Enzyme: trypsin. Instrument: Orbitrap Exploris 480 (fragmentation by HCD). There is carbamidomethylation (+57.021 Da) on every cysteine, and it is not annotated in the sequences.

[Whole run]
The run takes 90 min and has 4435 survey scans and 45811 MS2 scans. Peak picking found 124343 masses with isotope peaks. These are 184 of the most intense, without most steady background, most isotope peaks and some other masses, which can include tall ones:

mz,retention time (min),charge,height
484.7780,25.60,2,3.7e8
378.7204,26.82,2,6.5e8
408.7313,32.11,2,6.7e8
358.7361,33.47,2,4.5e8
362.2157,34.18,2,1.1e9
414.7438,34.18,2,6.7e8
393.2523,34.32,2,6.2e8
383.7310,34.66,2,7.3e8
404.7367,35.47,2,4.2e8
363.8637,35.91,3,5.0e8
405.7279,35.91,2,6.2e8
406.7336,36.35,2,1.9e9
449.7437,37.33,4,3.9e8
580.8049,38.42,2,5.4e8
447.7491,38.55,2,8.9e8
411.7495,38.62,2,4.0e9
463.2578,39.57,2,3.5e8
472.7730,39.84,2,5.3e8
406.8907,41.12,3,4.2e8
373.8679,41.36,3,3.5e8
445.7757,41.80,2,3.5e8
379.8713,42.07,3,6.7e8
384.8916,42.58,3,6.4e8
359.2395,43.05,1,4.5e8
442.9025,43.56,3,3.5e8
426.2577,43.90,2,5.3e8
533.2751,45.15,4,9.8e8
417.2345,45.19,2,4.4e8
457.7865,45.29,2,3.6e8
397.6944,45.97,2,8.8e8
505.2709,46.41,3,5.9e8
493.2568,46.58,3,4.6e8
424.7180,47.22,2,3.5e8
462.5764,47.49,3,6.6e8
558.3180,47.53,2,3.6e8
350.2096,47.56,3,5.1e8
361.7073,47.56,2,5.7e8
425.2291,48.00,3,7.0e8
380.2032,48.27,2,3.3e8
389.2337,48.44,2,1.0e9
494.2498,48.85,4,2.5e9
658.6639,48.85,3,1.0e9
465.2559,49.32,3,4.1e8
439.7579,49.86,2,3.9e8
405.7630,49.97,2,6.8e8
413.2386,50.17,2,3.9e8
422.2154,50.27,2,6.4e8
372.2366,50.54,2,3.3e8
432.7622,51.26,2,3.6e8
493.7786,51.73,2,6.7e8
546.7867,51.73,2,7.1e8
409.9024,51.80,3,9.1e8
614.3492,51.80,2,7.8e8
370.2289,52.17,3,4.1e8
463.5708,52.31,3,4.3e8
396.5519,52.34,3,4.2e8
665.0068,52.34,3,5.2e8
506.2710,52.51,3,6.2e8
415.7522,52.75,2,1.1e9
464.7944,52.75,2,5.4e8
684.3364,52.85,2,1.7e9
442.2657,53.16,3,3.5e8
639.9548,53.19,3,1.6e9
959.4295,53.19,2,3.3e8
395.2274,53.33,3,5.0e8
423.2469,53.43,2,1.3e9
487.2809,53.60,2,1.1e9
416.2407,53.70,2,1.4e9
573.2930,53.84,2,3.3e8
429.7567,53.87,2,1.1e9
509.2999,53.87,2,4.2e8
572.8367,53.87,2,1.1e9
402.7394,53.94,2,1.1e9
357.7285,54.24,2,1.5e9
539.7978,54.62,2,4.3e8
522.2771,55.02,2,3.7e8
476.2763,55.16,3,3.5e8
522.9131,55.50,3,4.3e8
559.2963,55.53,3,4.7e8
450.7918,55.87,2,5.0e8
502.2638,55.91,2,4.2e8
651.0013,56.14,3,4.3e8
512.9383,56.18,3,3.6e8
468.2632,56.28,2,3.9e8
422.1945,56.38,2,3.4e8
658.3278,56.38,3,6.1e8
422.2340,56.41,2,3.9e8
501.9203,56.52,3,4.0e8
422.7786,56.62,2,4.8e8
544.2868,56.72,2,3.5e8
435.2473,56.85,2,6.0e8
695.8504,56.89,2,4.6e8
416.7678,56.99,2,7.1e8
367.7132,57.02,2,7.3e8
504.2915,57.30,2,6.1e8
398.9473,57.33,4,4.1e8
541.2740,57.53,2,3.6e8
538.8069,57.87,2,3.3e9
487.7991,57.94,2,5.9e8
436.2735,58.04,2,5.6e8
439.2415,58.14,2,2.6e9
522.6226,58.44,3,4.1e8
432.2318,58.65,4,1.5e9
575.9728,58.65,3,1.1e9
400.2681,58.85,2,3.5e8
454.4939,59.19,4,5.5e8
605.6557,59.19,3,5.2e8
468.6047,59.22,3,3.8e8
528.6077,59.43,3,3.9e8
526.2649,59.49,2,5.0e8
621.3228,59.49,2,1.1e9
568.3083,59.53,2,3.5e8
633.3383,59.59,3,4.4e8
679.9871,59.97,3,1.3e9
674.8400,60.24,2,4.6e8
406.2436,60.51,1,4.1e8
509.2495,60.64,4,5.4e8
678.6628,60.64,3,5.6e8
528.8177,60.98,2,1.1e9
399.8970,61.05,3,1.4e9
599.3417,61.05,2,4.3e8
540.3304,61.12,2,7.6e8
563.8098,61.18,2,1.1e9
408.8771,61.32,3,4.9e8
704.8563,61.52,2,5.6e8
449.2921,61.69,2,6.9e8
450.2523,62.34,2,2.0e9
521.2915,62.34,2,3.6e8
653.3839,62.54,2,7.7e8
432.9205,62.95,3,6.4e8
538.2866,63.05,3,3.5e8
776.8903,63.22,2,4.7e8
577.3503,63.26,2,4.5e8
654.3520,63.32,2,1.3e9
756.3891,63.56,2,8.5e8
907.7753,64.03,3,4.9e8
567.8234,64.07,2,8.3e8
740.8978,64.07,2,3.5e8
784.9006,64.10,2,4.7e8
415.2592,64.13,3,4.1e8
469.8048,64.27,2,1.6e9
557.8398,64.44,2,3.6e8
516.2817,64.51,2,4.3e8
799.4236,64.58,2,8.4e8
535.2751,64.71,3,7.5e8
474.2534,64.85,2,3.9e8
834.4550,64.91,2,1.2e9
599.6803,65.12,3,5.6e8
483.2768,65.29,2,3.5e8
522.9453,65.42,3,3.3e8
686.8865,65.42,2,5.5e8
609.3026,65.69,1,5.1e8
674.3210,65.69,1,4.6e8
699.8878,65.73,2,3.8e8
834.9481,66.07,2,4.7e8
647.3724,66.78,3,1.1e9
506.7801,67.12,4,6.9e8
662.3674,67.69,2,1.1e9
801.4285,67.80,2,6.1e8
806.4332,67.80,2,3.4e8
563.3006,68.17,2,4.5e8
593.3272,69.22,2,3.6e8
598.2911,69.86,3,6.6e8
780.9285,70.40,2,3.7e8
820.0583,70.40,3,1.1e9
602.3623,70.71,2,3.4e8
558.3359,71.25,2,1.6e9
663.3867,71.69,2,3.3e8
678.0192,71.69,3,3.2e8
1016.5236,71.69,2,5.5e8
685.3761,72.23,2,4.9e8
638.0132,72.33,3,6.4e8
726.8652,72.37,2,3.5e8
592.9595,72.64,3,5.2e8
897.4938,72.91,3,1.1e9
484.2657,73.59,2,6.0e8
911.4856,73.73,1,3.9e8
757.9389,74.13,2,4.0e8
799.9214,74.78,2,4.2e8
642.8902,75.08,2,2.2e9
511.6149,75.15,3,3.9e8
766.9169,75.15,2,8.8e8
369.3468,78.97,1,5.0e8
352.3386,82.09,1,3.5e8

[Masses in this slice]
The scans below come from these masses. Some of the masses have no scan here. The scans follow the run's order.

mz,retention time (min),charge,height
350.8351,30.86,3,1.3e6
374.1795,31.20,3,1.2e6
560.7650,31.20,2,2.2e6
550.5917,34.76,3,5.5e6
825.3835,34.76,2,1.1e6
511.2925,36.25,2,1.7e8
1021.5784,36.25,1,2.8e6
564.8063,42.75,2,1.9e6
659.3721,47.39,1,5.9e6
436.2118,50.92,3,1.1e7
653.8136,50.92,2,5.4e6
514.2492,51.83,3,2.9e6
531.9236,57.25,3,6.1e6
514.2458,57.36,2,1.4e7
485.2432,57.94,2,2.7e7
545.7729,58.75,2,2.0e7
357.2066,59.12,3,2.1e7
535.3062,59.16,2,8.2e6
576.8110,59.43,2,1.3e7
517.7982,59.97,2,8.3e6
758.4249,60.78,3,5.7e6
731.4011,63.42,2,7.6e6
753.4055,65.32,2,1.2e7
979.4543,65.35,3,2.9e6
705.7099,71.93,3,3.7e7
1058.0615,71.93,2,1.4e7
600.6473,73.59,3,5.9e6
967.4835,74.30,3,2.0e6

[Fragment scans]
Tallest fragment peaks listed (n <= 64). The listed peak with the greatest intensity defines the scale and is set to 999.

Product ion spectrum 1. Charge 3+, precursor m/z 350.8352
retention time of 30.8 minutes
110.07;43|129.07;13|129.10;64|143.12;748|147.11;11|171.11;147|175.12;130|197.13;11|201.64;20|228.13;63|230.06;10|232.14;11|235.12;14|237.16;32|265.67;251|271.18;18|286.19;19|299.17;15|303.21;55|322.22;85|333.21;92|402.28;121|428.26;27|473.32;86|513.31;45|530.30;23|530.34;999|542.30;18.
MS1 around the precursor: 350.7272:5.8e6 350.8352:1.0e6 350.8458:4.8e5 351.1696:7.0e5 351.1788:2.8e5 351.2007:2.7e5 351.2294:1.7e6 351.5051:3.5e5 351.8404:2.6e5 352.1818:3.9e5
Suggested sequence: CNPHNPVGR
Confidence: moderate
Other candidates: none close
Matched peaks: 175.12 is y1+ | 110.07 is imm H | 428.26 is y4+ | 542.30 is y5+ | 232.14 is y2+

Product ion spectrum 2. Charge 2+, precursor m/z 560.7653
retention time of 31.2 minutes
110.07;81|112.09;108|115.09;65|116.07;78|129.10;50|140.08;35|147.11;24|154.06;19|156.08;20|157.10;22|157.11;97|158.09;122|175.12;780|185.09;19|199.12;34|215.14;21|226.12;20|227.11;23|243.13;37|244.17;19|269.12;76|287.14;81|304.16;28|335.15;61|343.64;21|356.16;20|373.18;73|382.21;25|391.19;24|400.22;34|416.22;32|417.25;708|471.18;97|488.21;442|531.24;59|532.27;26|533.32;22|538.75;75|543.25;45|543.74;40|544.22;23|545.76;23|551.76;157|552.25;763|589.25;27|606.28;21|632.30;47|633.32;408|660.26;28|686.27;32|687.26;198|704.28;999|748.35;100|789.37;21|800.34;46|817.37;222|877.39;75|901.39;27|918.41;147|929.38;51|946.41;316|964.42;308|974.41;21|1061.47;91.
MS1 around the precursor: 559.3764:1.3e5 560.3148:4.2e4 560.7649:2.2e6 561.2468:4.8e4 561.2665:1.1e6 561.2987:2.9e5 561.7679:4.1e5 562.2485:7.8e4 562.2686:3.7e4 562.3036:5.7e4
Suggested sequence: RSEDTDLER
Confidence: very strong
Other candidates: none close
Matched peaks: 704.28 is b6+ | 175.12 is y1+ | 552.25 is precursor-NH3++ | 417.25 is y3+ | 488.21 is b4+ | 633.32 is y5+ | 946.41 is b8+ | 964.42 is y8+ | 817.37 is b7+ | 687.26 is b6-NH3+ | 551.76 is precursor-H2O++ | 918.41 is a8+ | 158.09 is y1-NH3+ | 112.09 is imm R-NH3 | 748.35 is y6+ | 157.11 is y1-H2O+ | 471.18 is b4-NH3+ | 287.14 is y2-NH3+ | 877.39 is y7+ | 373.18 is b3+ | 929.38 is b8-NH3+ | 800.34 is b7-NH3+ | 243.13 is internal LE | 400.22 is y3-NH3+ | 686.27 is b6-H2O+ | 304.16 is y2+ | 532.27 is y4+ | 227.11 is b2-NH3+ | 215.14 is internal LE-CO | 343.64 is b6-H2O++ | 789.37 is a7+ | 356.16 is b3-NH3+

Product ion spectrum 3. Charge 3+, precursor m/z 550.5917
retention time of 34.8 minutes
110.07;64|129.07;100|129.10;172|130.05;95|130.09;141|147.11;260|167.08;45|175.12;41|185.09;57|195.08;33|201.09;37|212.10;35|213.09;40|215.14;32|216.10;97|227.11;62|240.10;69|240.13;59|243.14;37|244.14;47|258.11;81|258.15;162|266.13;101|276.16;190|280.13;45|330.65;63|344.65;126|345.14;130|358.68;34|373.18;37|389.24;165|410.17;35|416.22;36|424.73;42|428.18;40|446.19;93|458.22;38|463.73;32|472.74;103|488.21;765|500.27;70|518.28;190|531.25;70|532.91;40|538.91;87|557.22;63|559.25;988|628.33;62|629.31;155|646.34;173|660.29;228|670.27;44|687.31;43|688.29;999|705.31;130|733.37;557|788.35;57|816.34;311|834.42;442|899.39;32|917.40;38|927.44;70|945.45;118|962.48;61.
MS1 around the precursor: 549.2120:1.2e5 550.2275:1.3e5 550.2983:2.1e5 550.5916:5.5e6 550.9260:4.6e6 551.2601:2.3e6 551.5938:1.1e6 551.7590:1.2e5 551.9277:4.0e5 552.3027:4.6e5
Suggested sequence: SREDAEQTSQEIEK
Confidence: very strong
Other candidates: none close
Matched peaks: 688.29 is b6+ | 559.25 is b5+ | 488.21 is b4+ | 733.37 is y6+ | 834.42 is y7+ | 816.34 is b7+ | 147.11 is y1+ | 660.29 is a6+ | 518.28 is y4+ | 276.16 is y2+ | 646.34 is y5+ | 129.10 is y1-H2O+ | 389.24 is y3+ | 258.15 is y2-H2O+ | 629.31 is y5-NH3+ | 130.09 is y1-NH3+ | 345.14 is internal SQE | 344.65 is b6++ | 945.45 is y8-NH3+ | 472.74 is y8-H2O++ | 216.10 is internal SQ | 446.19 is internal EQTS | 258.11 is internal EQ | 531.25 is a5+ | 500.27 is y4-H2O+ | 240.10 is internal EQ-H2O | 628.33 is y5-H2O+ | 227.11 is b2-NH3+ | 962.48 is y8+ | 788.35 is a7+ | 244.14 is b2+ | 280.13 is b5++ | 670.27 is b6-H2O+ | 458.22 is internal SQEI | 917.40 is b8+ | 373.18 is b3+ | 243.14 is internal EI | 201.09 is internal AE | 358.68 is y6-NH3++ | 899.39 is b8-H2O+ | 215.14 is internal EI-CO

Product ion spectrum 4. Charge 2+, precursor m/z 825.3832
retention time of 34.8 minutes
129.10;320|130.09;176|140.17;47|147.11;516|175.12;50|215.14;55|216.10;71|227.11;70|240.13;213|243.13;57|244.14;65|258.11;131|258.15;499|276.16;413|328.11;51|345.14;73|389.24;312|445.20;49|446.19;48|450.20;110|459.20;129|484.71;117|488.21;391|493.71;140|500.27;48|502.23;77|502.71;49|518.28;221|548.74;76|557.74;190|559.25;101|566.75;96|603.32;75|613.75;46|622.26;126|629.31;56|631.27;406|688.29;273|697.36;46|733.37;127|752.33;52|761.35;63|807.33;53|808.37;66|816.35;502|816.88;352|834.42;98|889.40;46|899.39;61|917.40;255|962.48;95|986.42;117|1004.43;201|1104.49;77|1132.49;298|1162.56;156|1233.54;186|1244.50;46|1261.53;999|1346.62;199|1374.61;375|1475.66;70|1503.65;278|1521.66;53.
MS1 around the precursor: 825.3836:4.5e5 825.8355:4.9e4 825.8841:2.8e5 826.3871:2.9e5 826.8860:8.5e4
Same neutral mass as scan 3, in a different charge state and at about the same time. Recurring here: scan 3's b8+, y1+, y2+, y3+, y4+, y6+, y7+ and y8+.
Suggested sequence: SREDAEQTSQEIEK
Confidence: very strong
Other candidates: none close
Matched peaks: 1261.53 is b11+ | 147.11 is y1+ | 816.35 is b7+ | 258.15 is y2-H2O+ | 276.16 is y2+ | 631.27 is b11++ | 488.21 is b4+ | 1374.61 is b12+ | 816.88 is precursor-NH3++ | 129.10 is y1-H2O+ | 389.24 is y3+ | 1132.49 is b10+ | 1503.65 is b13+ | 688.29 is b6+ | 917.40 is b8+ | 518.28 is y4+ | 1004.43 is b9+ | 1346.62 is a12+ | 557.74 is b10-H2O++ | 1233.54 is a11+ | 130.09 is y1-NH3+ | 1162.56 is y10+ | 493.71 is b9-H2O++ | 258.11 is internal EQ | 459.20 is b8++ | 733.37 is y6+ | 622.26 is b11-H2O++ | 986.42 is b9-H2O+ | 450.20 is b8-H2O++ | 559.25 is b5+ | 834.42 is y7+ | 566.75 is b10++ | 962.48 is y8+ | 1104.49 is a10+ | 345.14 is internal SQE | 216.10 is internal SQ | 227.11 is b2-NH3+ | 1475.66 is a13+ | 244.14 is b2+ | 899.39 is b8-H2O+ | 243.13 is internal EI | 629.31 is y5-NH3+ | 215.14 is internal EI-CO | 752.33 is b13++ | 445.20 is internal QTSQ | 502.71 is b9++ | 446.19 is internal EQTS | 500.27 is y4-H2O+ | 1244.50 is b11-NH3+ | 889.40 is a8+

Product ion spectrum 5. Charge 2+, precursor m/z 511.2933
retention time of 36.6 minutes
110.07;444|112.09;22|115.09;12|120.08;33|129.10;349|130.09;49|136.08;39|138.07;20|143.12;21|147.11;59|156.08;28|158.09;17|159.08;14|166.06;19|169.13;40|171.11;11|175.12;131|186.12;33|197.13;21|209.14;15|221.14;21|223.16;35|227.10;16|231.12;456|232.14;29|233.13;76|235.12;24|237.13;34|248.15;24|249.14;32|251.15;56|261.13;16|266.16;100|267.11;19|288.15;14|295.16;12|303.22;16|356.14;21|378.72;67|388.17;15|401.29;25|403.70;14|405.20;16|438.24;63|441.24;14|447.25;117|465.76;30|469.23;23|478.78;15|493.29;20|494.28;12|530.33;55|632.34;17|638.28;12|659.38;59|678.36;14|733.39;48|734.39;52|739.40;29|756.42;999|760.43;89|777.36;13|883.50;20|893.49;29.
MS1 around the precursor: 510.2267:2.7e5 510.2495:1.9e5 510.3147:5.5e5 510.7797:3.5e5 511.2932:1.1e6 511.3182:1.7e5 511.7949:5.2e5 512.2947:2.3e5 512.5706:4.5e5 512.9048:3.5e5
Suggested sequence: KHPEELLR
Confidence: very strong
Other candidates: none close
Matched peaks: 756.42 is y6+ | 110.07 is imm H | 175.12 is y1+ | 447.25 is y7++ | 266.16 is b2+ | 378.72 is y6++ | 438.24 is y7-H2O++ | 659.38 is y5+ | 530.33 is y4+ | 734.39 is b6+ | 249.14 is b2-NH3+ | 893.49 is y7+ | 739.40 is y6-NH3+ | 401.29 is y3+ | 235.12 is internal HP | 248.15 is b2-H2O+ | 469.23 is internal PEEL | 112.09 is imm R-NH3 | 356.14 is internal PEE | 158.09 is y1-NH3+ | 227.10 is internal PE

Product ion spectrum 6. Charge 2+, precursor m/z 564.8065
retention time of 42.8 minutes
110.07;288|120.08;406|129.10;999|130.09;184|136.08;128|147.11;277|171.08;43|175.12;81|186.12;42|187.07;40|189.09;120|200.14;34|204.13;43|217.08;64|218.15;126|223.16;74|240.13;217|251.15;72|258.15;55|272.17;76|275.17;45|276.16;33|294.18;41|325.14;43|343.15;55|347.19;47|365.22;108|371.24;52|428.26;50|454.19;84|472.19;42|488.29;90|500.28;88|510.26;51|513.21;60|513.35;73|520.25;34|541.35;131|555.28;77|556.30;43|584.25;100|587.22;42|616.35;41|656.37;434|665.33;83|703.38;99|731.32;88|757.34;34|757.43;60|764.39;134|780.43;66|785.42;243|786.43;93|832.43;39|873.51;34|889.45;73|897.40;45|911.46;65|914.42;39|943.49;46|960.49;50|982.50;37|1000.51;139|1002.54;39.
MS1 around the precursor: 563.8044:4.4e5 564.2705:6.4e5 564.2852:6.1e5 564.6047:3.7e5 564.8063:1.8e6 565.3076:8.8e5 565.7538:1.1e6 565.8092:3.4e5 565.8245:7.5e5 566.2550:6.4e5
Suggested sequence: KGYSGTAVFAK
Confidence: very strong
Other candidates: none close
Matched peaks: 129.10 is y1-H2O+ | 120.08 is imm F | 147.11 is y1+ | 130.09 is y1-NH3+ | 1000.51 is y10+ | 764.39 is b8+ | 136.08 is imm Y | 218.15 is y2+ | 365.22 is y3+ | 665.33 is b7+ | 780.43 is y8+ | 911.46 is b9+ | 943.49 is y9+ | 556.30 is precursor-NH3++ | 186.12 is b2+ | 982.50 is b10+ | 200.14 is y2-H2O+

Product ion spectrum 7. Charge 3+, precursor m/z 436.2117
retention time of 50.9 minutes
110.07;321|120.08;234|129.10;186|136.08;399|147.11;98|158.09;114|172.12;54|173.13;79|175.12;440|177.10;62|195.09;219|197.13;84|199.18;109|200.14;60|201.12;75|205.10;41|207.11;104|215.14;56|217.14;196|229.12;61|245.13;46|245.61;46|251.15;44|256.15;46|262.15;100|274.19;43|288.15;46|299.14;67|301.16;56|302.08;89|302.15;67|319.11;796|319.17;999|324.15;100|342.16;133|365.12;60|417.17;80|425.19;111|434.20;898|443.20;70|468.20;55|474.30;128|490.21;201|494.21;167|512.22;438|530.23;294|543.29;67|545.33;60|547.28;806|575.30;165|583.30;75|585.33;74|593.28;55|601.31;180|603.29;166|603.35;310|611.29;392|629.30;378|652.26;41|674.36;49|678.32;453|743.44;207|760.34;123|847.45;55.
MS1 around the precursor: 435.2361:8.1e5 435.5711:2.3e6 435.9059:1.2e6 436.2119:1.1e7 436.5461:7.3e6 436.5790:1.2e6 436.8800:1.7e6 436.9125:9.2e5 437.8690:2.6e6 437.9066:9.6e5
Suggested sequence: HGFTSVMIDGSR
Confidence: very strong
Other candidates: none close
Matched peaks: 319.17 is y3+ | 434.20 is y4+ | 547.28 is y5+ | 678.32 is y6+ | 175.12 is y1+ | 512.22 is b5-H2O+ | 611.29 is b6-H2O+ | 629.30 is b6+ | 110.07 is imm H | 530.23 is b5+ | 120.08 is imm F | 195.09 is b2+ | 601.31 is a6+ | 342.16 is b3+ | 760.34 is b7+ | 158.09 is y1-NH3+ | 425.19 is b4-H2O+ | 324.15 is b3-H2O+ | 262.15 is y2+ | 417.17 is y4-NH3+ | 201.12 is internal ID-CO | 443.20 is b4+ | 302.15 is y3-NH3+ | 177.10 is internal GF-CO | 229.12 is internal ID | 301.16 is y3-H2O+ | 288.15 is internal TSV | 245.13 is y2-NH3+ | 205.10 is internal GF

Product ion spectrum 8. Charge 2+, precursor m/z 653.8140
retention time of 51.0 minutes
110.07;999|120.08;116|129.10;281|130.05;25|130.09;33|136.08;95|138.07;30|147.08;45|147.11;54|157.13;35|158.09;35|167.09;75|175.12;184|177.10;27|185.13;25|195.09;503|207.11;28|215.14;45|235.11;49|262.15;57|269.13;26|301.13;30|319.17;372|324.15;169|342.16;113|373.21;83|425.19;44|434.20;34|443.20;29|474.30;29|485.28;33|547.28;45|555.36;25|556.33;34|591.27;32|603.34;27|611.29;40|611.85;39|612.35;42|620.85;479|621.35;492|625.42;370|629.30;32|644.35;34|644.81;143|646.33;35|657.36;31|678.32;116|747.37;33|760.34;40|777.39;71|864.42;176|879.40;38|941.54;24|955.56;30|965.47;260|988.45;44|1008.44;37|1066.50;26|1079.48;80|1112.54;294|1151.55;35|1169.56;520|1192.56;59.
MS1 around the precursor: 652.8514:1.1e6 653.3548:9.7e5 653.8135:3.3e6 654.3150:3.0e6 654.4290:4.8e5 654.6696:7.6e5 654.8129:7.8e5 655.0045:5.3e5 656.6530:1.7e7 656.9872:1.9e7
Same neutral mass as scan 7, at another charge and at about the same time. Recurring here: scan 7's b6+, b7+, y1+, y2+, y3+, y4+, y5+ and y6+.
Suggested sequence: HGFTSVMIDGSR
Confidence: very strong
Other candidates: none close
Matched peaks: 110.07 is imm H | 1169.56 is y11+ | 195.09 is b2+ | 319.17 is y3+ | 1112.54 is y10+ | 965.47 is y9+ | 175.12 is y1+ | 864.42 is y8+ | 324.15 is b3-H2O+ | 644.81 is precursor-H2O++ | 678.32 is y6+ | 120.08 is imm F | 342.16 is b3+ | 167.09 is a2+ | 777.39 is y7+ | 262.15 is y2+ | 547.28 is y5+ | 425.19 is b4-H2O+ | 988.45 is b9+ | 611.29 is b6-H2O+ | 760.34 is b7+ | 1151.55 is y11-H2O+ | 158.09 is y1-NH3+ | 434.20 is y4+ | 629.30 is b6+ | 443.20 is b4+
Probable second peptide in the scan: KITADQLLAECKEEASR (3+), giving 591.27 is y5+ | 657.36 is b6+ | 879.40 is y7+ | 1008.44 is y8+ | 1079.48 is y9+ | 1192.56 is y10+

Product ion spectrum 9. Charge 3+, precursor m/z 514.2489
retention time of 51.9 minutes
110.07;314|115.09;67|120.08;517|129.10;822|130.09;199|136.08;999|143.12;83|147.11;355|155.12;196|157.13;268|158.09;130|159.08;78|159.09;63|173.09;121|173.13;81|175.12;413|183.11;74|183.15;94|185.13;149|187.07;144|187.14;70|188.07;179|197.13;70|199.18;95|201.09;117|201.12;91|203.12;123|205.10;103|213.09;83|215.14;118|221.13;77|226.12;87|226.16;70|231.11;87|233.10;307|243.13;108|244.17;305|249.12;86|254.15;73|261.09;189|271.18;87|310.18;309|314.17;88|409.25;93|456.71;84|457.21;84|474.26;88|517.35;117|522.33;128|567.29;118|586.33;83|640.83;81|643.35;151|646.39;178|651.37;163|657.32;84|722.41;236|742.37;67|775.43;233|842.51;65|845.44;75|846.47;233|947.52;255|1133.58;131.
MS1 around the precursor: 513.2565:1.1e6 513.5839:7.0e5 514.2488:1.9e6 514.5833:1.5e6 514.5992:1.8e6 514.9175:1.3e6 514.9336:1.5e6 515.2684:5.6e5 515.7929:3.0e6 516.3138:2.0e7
Suggested sequence: MEFGETAEETLKR
Confidence: very strong
Other candidates: none close
Matched peaks: 120.08 is imm F | 175.12 is y1+ | 233.10 is a2+ | 947.52 is y8+ | 775.43 is y6+ | 846.47 is y7+ | 261.09 is b2+ | 646.39 is y5+ | 1133.58 is y10+ | 158.09 is y1-NH3+ | 567.29 is y10++ | 517.35 is y4+ | 474.26 is y8++ | 640.83 is y11++

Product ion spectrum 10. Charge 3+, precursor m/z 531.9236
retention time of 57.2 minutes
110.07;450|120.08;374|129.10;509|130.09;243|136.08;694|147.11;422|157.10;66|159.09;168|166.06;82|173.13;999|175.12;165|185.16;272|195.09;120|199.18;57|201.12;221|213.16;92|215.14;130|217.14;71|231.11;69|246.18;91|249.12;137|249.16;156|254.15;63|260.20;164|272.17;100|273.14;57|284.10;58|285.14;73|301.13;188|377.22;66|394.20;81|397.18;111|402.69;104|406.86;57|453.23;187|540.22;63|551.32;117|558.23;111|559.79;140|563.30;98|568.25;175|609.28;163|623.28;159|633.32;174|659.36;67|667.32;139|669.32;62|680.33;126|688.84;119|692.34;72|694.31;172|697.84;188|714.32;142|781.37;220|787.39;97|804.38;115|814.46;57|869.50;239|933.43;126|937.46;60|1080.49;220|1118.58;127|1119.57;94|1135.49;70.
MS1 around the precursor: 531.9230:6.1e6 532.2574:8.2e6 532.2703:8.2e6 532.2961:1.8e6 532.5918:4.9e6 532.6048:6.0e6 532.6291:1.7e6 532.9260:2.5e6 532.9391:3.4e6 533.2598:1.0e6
Suggested sequence: GHFDTVGVDDFGSIK
Confidence: very strong
Other candidates: none close
Matched peaks: 129.10 is y1-H2O+ | 110.07 is imm H | 147.11 is y1+ | 120.08 is imm F | 130.09 is y1-NH3+ | 781.37 is y7+ | 260.20 is y2+ | 714.32 is b7+ | 195.09 is b2+ | 551.32 is y5+ | 558.23 is b5+ | 1119.57 is y11-H2O+ | 540.22 is b5-H2O+ | 937.46 is y9+

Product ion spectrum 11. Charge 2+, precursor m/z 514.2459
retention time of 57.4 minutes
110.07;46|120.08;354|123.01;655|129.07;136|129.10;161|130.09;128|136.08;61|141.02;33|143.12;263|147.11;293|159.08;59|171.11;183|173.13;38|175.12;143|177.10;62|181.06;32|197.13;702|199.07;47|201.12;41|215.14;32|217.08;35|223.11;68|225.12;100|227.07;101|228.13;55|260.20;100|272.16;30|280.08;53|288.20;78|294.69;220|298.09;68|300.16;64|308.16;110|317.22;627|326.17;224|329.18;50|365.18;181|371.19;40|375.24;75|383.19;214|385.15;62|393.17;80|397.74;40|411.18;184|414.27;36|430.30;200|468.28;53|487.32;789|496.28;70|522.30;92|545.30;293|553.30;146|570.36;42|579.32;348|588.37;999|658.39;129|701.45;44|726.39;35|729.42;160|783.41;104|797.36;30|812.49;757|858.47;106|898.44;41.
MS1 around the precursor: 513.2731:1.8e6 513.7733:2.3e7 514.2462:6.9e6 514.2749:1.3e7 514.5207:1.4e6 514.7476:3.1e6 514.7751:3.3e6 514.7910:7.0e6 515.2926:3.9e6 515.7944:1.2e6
Suggested sequence: EDGFGFTVR
Confidence: strong
Other candidates: none close
Matched peaks: 120.08 is imm F | 579.32 is y5+ | 175.12 is y1+ | 783.41 is y7+ | 227.07 is b2-H2O+ | 522.30 is y4+ | 375.24 is y3+ | 898.44 is y8+ | 217.08 is a2+ | 726.39 is y6+

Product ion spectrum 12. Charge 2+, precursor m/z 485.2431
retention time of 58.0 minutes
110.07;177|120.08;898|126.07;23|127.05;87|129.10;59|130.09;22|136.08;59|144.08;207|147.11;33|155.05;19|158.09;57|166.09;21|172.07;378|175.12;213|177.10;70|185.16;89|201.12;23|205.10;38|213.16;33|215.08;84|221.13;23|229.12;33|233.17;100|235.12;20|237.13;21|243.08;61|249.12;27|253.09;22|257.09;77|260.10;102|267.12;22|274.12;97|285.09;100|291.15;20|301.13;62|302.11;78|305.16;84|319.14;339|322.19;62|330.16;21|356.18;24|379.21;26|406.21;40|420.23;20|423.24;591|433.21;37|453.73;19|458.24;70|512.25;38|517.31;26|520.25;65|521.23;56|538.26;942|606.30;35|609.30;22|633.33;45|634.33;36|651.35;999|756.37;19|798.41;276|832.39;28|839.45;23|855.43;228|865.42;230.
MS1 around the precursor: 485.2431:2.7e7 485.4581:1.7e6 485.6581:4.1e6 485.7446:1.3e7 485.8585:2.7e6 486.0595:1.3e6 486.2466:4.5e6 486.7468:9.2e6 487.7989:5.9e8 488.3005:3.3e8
Suggested sequence: NGFIDTFR
Confidence: very strong
Other candidates: none close
Matched peaks: 651.35 is y5+ | 538.26 is y4+ | 120.08 is imm F | 423.24 is y3+ | 172.07 is b2+ | 319.14 is b3+ | 798.41 is y6+ | 855.43 is y7+ | 175.12 is y1+ | 144.08 is a2+ | 305.16 is y2-NH3+ | 302.11 is b3-NH3+ | 177.10 is internal GF-CO | 520.25 is y4-H2O+ | 301.13 is b3-H2O+ | 322.19 is y2+ | 158.09 is y1-NH3+ | 521.23 is y4-NH3+ | 633.33 is y5-H2O+ | 406.21 is y3-NH3+ | 205.10 is internal GF | 229.12 is internal ID | 249.12 is internal TF | 221.13 is internal TF-CO | 201.12 is internal ID-CO | 330.16 is internal IDT | 291.15 is a3+ | 155.05 is b2-NH3+

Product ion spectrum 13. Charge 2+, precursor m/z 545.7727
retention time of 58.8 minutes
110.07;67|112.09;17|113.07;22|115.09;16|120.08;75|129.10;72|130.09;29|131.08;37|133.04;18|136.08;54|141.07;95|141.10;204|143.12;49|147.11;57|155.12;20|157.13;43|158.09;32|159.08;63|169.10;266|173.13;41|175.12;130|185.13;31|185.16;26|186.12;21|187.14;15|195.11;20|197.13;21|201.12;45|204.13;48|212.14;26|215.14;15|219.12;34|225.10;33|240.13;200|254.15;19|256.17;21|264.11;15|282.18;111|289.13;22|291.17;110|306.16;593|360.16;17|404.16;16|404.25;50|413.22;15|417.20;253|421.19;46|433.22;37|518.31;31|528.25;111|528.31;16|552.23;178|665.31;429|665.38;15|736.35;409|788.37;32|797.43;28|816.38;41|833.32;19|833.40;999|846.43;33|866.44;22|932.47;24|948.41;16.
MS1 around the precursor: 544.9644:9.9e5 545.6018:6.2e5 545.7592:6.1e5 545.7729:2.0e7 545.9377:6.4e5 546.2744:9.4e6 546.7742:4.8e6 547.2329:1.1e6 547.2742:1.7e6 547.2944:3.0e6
Suggested sequence: GTVPALMDMR
Confidence: very strong
Other candidates: none close
Matched peaks: 833.40 is y7+ | 306.16 is y2+ | 665.31 is y5+ | 736.35 is y6+ | 169.10 is internal PA | 417.20 is y7++ | 141.10 is internal PA-CO | 240.13 is b3-H2O+ | 552.23 is y4+ | 175.12 is y1+ | 528.25 is internal PALMD | 282.18 is internal PAL | 141.07 is b2-H2O+ | 159.08 is b2+ | 421.19 is y3+ | 201.12 is internal TV | 157.13 is internal AL-CO | 816.38 is y7-NH3+ | 173.13 is internal TV-CO | 131.08 is a2+ | 158.09 is y1-NH3+ | 185.13 is internal AL | 932.47 is y8+ | 289.13 is y2-NH3+ | 197.13 is internal VP | 112.09 is imm R-NH3 | 360.16 is y6-NH3++ | 404.16 is y3-NH3+ | 413.22 is internal PALM

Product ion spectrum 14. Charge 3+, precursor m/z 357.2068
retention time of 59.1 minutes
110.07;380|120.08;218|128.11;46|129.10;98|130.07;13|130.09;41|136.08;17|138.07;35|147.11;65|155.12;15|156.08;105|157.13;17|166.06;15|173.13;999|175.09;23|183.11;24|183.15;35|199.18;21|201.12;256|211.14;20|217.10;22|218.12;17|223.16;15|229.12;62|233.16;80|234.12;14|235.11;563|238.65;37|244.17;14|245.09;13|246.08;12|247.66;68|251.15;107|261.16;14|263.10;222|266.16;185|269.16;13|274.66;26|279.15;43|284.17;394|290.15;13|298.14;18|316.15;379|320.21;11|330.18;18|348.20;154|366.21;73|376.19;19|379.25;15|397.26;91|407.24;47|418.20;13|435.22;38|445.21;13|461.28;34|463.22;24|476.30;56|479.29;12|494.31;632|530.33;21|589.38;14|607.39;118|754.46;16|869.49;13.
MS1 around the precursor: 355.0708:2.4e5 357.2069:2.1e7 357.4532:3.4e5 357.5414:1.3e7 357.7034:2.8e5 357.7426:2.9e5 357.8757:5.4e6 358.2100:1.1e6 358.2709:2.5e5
Suggested sequence: SLDFIPLHK
Confidence: very strong
Other candidates: none close
Matched peaks: 173.13 is a2+ | 494.31 is y4+ | 235.11 is internal DF-CO | 284.17 is y2+ | 110.07 is imm H | 316.15 is b3+ | 201.12 is b2+ | 263.10 is internal DF | 120.08 is imm F | 266.16 is y2-H2O+ | 348.20 is internal PLH | 607.39 is y5+ | 251.15 is internal LH | 129.10 is y1-H2O+ | 397.26 is y3+ | 233.16 is internal FI-CO | 247.66 is y4++ | 147.11 is y1+ | 229.12 is internal LD | 476.30 is y4-H2O+ | 130.09 is y1-NH3+ | 435.22 is a4+ | 183.15 is internal IP-CO | 183.11 is b2-H2O+ | 463.22 is b4+ | 211.14 is internal IP | 376.19 is internal LDF | 298.14 is b3-H2O+ | 754.46 is y6+ | 223.16 is internal LH-CO | 379.25 is y3-H2O+ | 261.16 is internal FI | 869.49 is y7+ | 445.21 is b4-H2O+

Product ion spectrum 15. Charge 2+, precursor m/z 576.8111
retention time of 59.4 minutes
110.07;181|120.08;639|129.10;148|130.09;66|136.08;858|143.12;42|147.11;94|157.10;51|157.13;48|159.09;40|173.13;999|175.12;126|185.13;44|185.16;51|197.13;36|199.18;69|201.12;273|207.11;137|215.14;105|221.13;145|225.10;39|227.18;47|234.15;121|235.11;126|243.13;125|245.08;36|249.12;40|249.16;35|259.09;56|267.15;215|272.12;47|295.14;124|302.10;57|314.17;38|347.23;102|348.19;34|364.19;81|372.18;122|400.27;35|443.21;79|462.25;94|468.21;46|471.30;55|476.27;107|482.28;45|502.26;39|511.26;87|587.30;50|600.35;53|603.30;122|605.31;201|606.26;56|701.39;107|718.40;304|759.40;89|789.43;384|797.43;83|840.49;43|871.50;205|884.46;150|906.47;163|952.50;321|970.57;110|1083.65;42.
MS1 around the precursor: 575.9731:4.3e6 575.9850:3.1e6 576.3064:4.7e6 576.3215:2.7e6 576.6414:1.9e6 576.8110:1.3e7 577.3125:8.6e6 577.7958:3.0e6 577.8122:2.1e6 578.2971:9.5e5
Suggested sequence: SLYAIEELSK
Confidence: very strong
Other candidates: none close
Matched peaks: 173.13 is a2+ | 136.08 is imm Y | 789.43 is y7+ | 952.50 is y8+ | 718.40 is y6+ | 201.12 is b2+ | 605.31 is y5+ | 129.10 is y1-H2O+ | 207.11 is internal YA-CO | 235.11 is internal YA | 243.13 is internal IE | 372.18 is internal IEE | 234.15 is y2+ | 476.27 is y4+ | 215.14 is internal IE-CO | 347.23 is y3+ | 147.11 is y1+ | 364.19 is b3+ | 443.21 is internal AIEE | 130.09 is y1-NH3+ | 259.09 is internal EE | 587.30 is y5-H2O+ | 157.13 is internal AI-CO | 185.13 is internal AI | 314.17 is internal AIE | 348.19 is internal LYA
Probable second peptide in the scan: VGDEIEIVGLTEAPRK (3+), giving 157.10 is b2+ | 272.12 is b3+ | 400.27 is y3+ | 471.30 is y4+ | 600.35 is y5+ | 701.39 is y6+ | 871.50 is y8+ | 970.57 is y9+ | 1083.65 is y10+

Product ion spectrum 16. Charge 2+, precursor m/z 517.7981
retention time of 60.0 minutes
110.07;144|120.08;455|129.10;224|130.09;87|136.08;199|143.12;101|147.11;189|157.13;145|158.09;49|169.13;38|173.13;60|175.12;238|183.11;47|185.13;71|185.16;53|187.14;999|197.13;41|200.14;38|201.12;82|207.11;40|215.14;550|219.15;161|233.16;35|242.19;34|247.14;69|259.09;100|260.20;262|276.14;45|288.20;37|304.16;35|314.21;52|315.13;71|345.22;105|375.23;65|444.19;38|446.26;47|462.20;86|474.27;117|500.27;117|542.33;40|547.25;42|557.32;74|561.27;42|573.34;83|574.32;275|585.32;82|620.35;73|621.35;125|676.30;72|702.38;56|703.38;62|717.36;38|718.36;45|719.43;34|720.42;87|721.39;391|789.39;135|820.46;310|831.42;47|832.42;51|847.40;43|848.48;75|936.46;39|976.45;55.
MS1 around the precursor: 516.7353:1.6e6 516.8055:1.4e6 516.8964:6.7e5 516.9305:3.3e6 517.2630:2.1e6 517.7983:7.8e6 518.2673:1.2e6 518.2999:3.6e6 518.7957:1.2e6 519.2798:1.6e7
Suggested sequence: TLVFGAADLK
Confidence: very strong
Other candidates: none close
Matched peaks: 187.14 is a2+ | 215.14 is b2+ | 120.08 is imm F | 721.39 is y7+ | 820.46 is y8+ | 574.32 is y6+ | 260.20 is y2+ | 129.10 is y1-H2O+ | 147.11 is y1+ | 219.15 is internal VF-CO | 500.27 is y5-NH3+ | 130.09 is y1-NH3+ | 315.13 is internal GAAD | 247.14 is internal VF | 375.23 is y3+ | 703.38 is y7-H2O+ | 314.21 is b3+ | 446.26 is y4+ | 276.14 is internal FGA | 197.13 is b2-H2O+ | 304.16 is internal VFG | 242.19 is y2-H2O+
Probable second peptide in the scan: MRPSIMEEVEGLR (3+), giving 175.12 is y1+ | 288.20 is y2+ | 345.22 is y3+ | 474.27 is y4+ | 573.34 is y5+ | 585.32 is b5+ | 702.38 is y6+ | 831.42 is y7+

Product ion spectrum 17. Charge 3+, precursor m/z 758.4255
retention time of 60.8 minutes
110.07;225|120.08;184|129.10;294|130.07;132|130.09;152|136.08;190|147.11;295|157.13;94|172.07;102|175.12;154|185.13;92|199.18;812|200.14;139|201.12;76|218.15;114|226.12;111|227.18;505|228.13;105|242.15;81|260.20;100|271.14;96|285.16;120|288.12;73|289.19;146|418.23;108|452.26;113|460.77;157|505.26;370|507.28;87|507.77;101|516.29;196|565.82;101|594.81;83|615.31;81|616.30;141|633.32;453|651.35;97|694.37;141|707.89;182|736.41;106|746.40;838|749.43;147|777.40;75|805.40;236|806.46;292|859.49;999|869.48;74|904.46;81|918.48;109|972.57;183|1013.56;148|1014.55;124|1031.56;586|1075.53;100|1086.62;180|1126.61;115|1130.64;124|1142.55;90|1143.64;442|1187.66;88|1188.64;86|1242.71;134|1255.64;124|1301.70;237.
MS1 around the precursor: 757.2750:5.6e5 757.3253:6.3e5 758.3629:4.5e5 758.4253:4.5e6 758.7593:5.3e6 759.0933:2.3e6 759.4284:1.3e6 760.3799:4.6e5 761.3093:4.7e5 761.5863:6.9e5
Suggested sequence: IILTHGNGPQVGNILLQSEAAK
Confidence: very strong
Other candidates: none close
Matched peaks: 859.49 is y8+ | 746.40 is y7+ | 199.18 is a2+ | 1031.56 is b10+ | 227.18 is b2+ | 633.32 is y6+ | 1143.64 is y11+ | 505.26 is y5+ | 147.11 is y1+ | 129.10 is y1-H2O+ | 806.46 is b8+ | 1301.70 is b13+ | 110.07 is imm H | 516.29 is b10++ | 972.57 is y9+ | 707.89 is b14++ | 1086.62 is y10+ | 130.09 is y1-NH3+ | 1013.56 is b10-H2O+ | 749.43 is b7+ | 289.19 is y3+ | 616.30 is y6-NH3+ | 200.14 is y2-H2O+ | 1242.71 is y12+ | 1014.55 is b10-NH3+ | 1130.64 is b11+ | 285.16 is internal QVG | 1126.61 is y11-NH3+ | 218.15 is y2+ | 452.26 is b9++ | 226.12 is internal PQ | 418.23 is y4+ | 228.13 is internal QV | 172.07 is internal GN | 507.77 is b10-NH3++ | 565.82 is b11++ | 651.35 is b13++ | 271.14 is internal VGN | 1187.66 is b12+ | 507.28 is b10-H2O++ | 242.15 is internal LQ | 615.31 is y6-H2O+ | 201.12 is y2-NH3+ | 288.12 is internal SEA

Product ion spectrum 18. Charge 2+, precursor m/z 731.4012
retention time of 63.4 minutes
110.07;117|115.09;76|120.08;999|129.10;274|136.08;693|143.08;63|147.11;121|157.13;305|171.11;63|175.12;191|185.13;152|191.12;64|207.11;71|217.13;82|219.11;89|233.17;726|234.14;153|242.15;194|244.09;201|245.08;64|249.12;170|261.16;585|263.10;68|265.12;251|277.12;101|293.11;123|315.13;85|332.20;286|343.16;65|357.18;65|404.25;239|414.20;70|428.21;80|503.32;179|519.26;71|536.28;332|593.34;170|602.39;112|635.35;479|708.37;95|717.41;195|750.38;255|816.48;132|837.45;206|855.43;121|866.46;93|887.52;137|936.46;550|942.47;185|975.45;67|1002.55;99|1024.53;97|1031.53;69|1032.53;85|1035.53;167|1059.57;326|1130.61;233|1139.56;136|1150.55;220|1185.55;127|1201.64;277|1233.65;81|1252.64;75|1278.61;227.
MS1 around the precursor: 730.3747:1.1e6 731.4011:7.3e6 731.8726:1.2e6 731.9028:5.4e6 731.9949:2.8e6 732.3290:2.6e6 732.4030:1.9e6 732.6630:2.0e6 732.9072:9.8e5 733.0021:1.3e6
Suggested sequence: LFAAGDAVDVVGISK
Confidence: very strong
Other candidates: none close
Matched peaks: 120.08 is imm F | 233.17 is a2+ | 261.16 is b2+ | 1059.57 is y11+ | 332.20 is b3+ | 1201.64 is y13+ | 129.10 is y1-H2O+ | 404.25 is y4+ | 1130.61 is y12+ | 244.09 is internal AGD | 717.41 is y7+ | 503.32 is y5+ | 234.14 is y2+ | 887.52 is y9+ | 816.48 is y8+ | 147.11 is y1+ | 602.39 is y6+ | 1002.55 is y10+ | 315.13 is internal AAGD | 343.16 is internal GDAV

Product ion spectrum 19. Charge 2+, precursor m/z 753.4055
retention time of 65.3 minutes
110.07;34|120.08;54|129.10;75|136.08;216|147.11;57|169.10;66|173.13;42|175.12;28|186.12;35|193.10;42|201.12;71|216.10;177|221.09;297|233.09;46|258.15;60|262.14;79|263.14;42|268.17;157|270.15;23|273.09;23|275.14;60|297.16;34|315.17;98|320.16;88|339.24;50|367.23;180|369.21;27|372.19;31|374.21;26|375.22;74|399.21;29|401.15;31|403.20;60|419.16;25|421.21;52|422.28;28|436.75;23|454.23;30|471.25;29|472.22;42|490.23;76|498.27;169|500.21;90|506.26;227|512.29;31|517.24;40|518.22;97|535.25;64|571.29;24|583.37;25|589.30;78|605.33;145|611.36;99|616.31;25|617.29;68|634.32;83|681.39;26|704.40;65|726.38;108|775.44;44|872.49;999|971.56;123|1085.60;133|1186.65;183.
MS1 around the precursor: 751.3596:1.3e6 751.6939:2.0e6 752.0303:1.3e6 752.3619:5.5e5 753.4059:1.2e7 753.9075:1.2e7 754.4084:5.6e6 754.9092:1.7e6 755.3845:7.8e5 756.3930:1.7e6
Suggested sequence: YGVTNVPAVVMLDK
Confidence: very strong
Other candidates: none close
Matched peaks: 872.49 is y8+ | 221.09 is b2+ | 506.26 is y4+ | 136.08 is imm Y | 1186.65 is y11+ | 367.23 is internal VPAV | 216.10 is internal TN | 498.27 is internal PAVVM | 268.17 is internal VPA | 605.33 is y5+ | 1085.60 is y10+ | 971.56 is y9+ | 611.36 is internal PAVVML | 315.17 is internal VTN | 518.22 is b5-NH3+ | 320.16 is b3+ | 634.32 is b6+ | 262.14 is y2+ | 129.10 is y1-H2O+ | 375.22 is y3+ | 201.12 is internal VT | 617.29 is b6-NH3+ | 169.10 is internal PA | 704.40 is y6+ | 535.25 is b5+ | 258.15 is internal GVT | 403.20 is b4-H2O+ | 147.11 is y1+ | 421.21 is b4+ | 775.44 is y7+ | 173.13 is internal VT-CO | 193.10 is a2+ | 517.24 is b5-H2O+ | 297.16 is internal VTN-H2O | 372.19 is internal GVTN | 616.31 is b6-H2O+ | 436.75 is y8++

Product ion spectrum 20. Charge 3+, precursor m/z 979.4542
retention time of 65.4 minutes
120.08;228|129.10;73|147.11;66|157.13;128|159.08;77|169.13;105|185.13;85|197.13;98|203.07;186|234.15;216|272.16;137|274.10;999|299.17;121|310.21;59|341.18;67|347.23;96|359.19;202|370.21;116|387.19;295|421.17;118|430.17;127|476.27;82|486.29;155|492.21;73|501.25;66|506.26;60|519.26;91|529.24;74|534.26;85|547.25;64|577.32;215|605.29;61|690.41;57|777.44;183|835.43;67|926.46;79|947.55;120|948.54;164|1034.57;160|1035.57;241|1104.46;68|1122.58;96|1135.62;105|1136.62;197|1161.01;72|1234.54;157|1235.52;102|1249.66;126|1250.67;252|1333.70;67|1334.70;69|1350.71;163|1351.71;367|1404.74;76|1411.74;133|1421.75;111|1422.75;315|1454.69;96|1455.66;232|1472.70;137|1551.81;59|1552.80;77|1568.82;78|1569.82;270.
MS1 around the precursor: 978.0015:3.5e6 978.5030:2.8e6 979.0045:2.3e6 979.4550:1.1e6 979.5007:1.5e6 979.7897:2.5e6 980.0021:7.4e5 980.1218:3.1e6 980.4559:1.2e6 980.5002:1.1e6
Suggested sequence: ALNAVFLDENGAEHPCVMGCYGIGVSR
Confidence: strong
Other candidates: none close
Matched peaks: 1455.66 is y13+ | 120.08 is imm F | 1234.54 is y22++ | 157.13 is a2+ | 299.17 is b3+ | 370.21 is b4+ | 185.13 is b2+ | 1161.01 is y21++ | 1104.46 is y20++
Probable second peptide in the scan: SDAIFATNTSGLSITEISK (2+), giving 147.11 is y1+ | 203.07 is b2+ | 234.15 is y2+ | 274.10 is b3+ | 347.23 is y3+ | 387.19 is b4+ | 476.27 is y4+ | 534.26 is b5+ | 577.32 is y5+ | 605.29 is b6+ | 690.41 is y6+ | 777.44 is y7+ | 947.55 is y9+ | 1034.57 is y10+ | 1135.62 is y11+ | 1249.66 is y12+ | 1350.71 is y13+ | 1421.75 is y14+ | 1568.82 is y15+

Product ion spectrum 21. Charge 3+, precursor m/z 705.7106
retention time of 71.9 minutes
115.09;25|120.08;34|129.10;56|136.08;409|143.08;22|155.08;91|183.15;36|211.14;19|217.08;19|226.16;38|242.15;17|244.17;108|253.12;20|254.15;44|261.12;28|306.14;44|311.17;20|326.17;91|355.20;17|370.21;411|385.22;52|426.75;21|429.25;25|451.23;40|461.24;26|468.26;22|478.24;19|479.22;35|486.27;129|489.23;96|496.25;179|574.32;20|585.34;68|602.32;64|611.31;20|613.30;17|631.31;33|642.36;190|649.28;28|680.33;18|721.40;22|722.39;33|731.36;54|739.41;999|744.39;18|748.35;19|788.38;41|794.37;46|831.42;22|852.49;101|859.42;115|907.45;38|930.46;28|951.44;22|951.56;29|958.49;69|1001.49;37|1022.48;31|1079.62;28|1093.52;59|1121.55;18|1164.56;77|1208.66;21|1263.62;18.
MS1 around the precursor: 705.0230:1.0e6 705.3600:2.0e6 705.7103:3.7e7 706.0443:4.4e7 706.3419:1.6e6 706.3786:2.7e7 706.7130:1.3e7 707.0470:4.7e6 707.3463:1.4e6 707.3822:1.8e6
Suggested sequence: AAYPIDYIEGAVIPGVGGQPK
Confidence: very strong
Other candidates: none close
Matched peaks: 739.41 is y8+ | 370.21 is y8++ | 136.08 is imm Y | 642.36 is y7+ | 496.25 is internal PGVGGQ | 486.27 is y5+ | 244.17 is y2+ | 852.49 is y9+ | 489.23 is internal YPID | 326.17 is internal PID | 155.08 is internal PG | 1164.56 is b11+ | 585.34 is y6+ | 602.32 is internal PIDYI | 1093.52 is b10+ | 129.10 is y1-H2O+ | 731.36 is internal PIDYIE | 794.37 is b7+ | 306.14 is b3+ | 254.15 is internal PGV | 226.16 is y2-H2O+ | 907.45 is b8+ | 183.15 is internal PI-CO | 722.39 is y8-NH3+ | 631.31 is b6+ | 951.56 is y10+ | 261.12 is internal YP | 1079.62 is y12+ | 429.25 is y4+ | 115.09 is a2+ | 143.08 is b2+ | 426.75 is y9++ | 1208.66 is y13+ | 311.17 is internal PGVG | 211.14 is internal PI | 1263.62 is b12+ | 355.20 is y3-NH3+ | 613.30 is b6-H2O+

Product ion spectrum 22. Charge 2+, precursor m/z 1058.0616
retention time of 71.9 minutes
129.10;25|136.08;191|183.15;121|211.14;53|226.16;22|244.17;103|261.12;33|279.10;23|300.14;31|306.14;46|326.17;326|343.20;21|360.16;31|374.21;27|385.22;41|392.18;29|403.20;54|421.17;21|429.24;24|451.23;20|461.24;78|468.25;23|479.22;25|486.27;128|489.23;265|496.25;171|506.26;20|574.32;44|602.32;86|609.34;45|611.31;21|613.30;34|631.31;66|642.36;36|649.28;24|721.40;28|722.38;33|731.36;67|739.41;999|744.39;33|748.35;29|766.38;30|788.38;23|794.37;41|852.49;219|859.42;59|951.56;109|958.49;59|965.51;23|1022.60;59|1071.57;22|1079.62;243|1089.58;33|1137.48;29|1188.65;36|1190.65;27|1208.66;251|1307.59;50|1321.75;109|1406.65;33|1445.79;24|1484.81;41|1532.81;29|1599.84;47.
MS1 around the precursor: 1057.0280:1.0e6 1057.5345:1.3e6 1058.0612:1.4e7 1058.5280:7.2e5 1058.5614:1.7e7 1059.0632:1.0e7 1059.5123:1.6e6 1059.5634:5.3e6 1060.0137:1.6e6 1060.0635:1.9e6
Same neutral mass as scan 21, in a different charge state and at about the same time. Recurring here: scan 21's y4+, y5+, y7+, y8+, y9+, y10+, y12+ and y13+.
Suggested sequence: AAYPIDYIEGAVIPGVGGQPK
Confidence: very strong
Other candidates: none close
Matched peaks: 739.41 is y8+ | 326.17 is internal PID | 489.23 is internal YPID | 1208.66 is y13+ | 1079.62 is y12+ | 852.49 is y9+ | 136.08 is imm Y | 496.25 is internal PGVGGQ | 486.27 is y5+ | 183.15 is internal PI-CO | 1321.75 is y14+ | 951.56 is y10+ | 244.17 is y2+ | 602.32 is internal PIDYI | 731.36 is internal PIDYIE | 631.31 is b6+ | 1022.60 is y11+ | 403.20 is b4+ | 211.14 is internal PI | 1599.84 is y16+ | 306.14 is b3+ | 1484.81 is y15+ | 794.37 is b7+ | 642.36 is y7+ | 613.30 is b6-H2O+ | 722.38 is y8-NH3+ | 261.12 is internal YP | 766.38 is a7+ | 392.18 is internal IDY | 374.21 is internal YPI | 1190.65 is y13-H2O+ | 129.10 is y1-H2O+ | 429.24 is y4+ | 279.10 is internal DY | 226.16 is y2-H2O+

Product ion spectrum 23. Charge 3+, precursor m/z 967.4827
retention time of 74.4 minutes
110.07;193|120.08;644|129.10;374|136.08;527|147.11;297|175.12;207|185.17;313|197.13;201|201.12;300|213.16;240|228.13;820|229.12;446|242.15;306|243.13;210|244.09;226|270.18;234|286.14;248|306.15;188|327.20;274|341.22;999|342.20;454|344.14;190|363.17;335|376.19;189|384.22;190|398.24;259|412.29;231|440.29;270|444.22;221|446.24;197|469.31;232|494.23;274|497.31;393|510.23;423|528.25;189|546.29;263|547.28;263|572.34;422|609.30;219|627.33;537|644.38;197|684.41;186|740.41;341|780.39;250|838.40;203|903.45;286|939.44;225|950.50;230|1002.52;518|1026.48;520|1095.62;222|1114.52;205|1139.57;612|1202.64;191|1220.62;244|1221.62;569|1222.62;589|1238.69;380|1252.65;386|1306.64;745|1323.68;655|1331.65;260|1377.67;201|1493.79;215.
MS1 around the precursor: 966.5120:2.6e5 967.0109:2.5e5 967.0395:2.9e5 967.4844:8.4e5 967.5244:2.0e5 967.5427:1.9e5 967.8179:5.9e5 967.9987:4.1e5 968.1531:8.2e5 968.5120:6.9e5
Suggested sequence: VVALNNGEADMIDGIDATVVDQITGAGNK
Confidence: strong
Other candidates: none close
Matched peaks: 1002.52 is y10+ | 497.31 is b5+ | 129.10 is y1-H2O+ | 147.11 is y1+ | 903.45 is y9+ | 547.28 is y6+ | 780.39 is b8-NH3+ | 270.18 is b3+ | 469.31 is a5+ | 1114.52 is b11+ | 446.24 is y5+ | 1202.64 is y12+

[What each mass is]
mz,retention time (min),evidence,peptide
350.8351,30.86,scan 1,CNPHNPVGR (uncertain)
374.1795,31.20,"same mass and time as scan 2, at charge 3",RSEDTDLER
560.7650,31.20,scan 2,RSEDTDLER
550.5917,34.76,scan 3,SREDAEQTSQEIEK
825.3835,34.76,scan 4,SREDAEQTSQEIEK
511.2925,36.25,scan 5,KHPEELLR
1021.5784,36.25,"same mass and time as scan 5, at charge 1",KHPEELLR
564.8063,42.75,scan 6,KGYSGTAVFAK
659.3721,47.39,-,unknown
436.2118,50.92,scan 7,HGFTSVMIDGSR
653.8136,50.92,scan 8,HGFTSVMIDGSR
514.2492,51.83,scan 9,MEFGETAEETLKR
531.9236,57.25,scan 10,GHFDTVGVDDFGSIK
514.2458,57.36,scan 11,EDGFGFTVR
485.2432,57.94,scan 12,NGFIDTFR
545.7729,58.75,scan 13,GTVPALMDMR
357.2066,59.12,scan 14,SLDFIPLHK
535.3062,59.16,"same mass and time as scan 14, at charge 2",SLDFIPLHK
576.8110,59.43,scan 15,SLYAIEELSK
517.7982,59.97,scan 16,TLVFGAADLK
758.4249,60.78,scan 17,IILTHGNGPQVGNILLQSEAAK
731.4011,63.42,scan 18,LFAAGDAVDVVGISK
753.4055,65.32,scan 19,YGVTNVPAVVMLDK
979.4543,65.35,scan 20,ALNAVFLDENGAEHPCVMGCYGIGVSR
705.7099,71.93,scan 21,AAYPIDYIEGAVIPGVGGQPK
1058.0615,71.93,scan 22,AAYPIDYIEGAVIPGVGGQPK
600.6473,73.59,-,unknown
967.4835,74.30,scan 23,VVALNNGEADMIDGIDATVVDQITGAGNK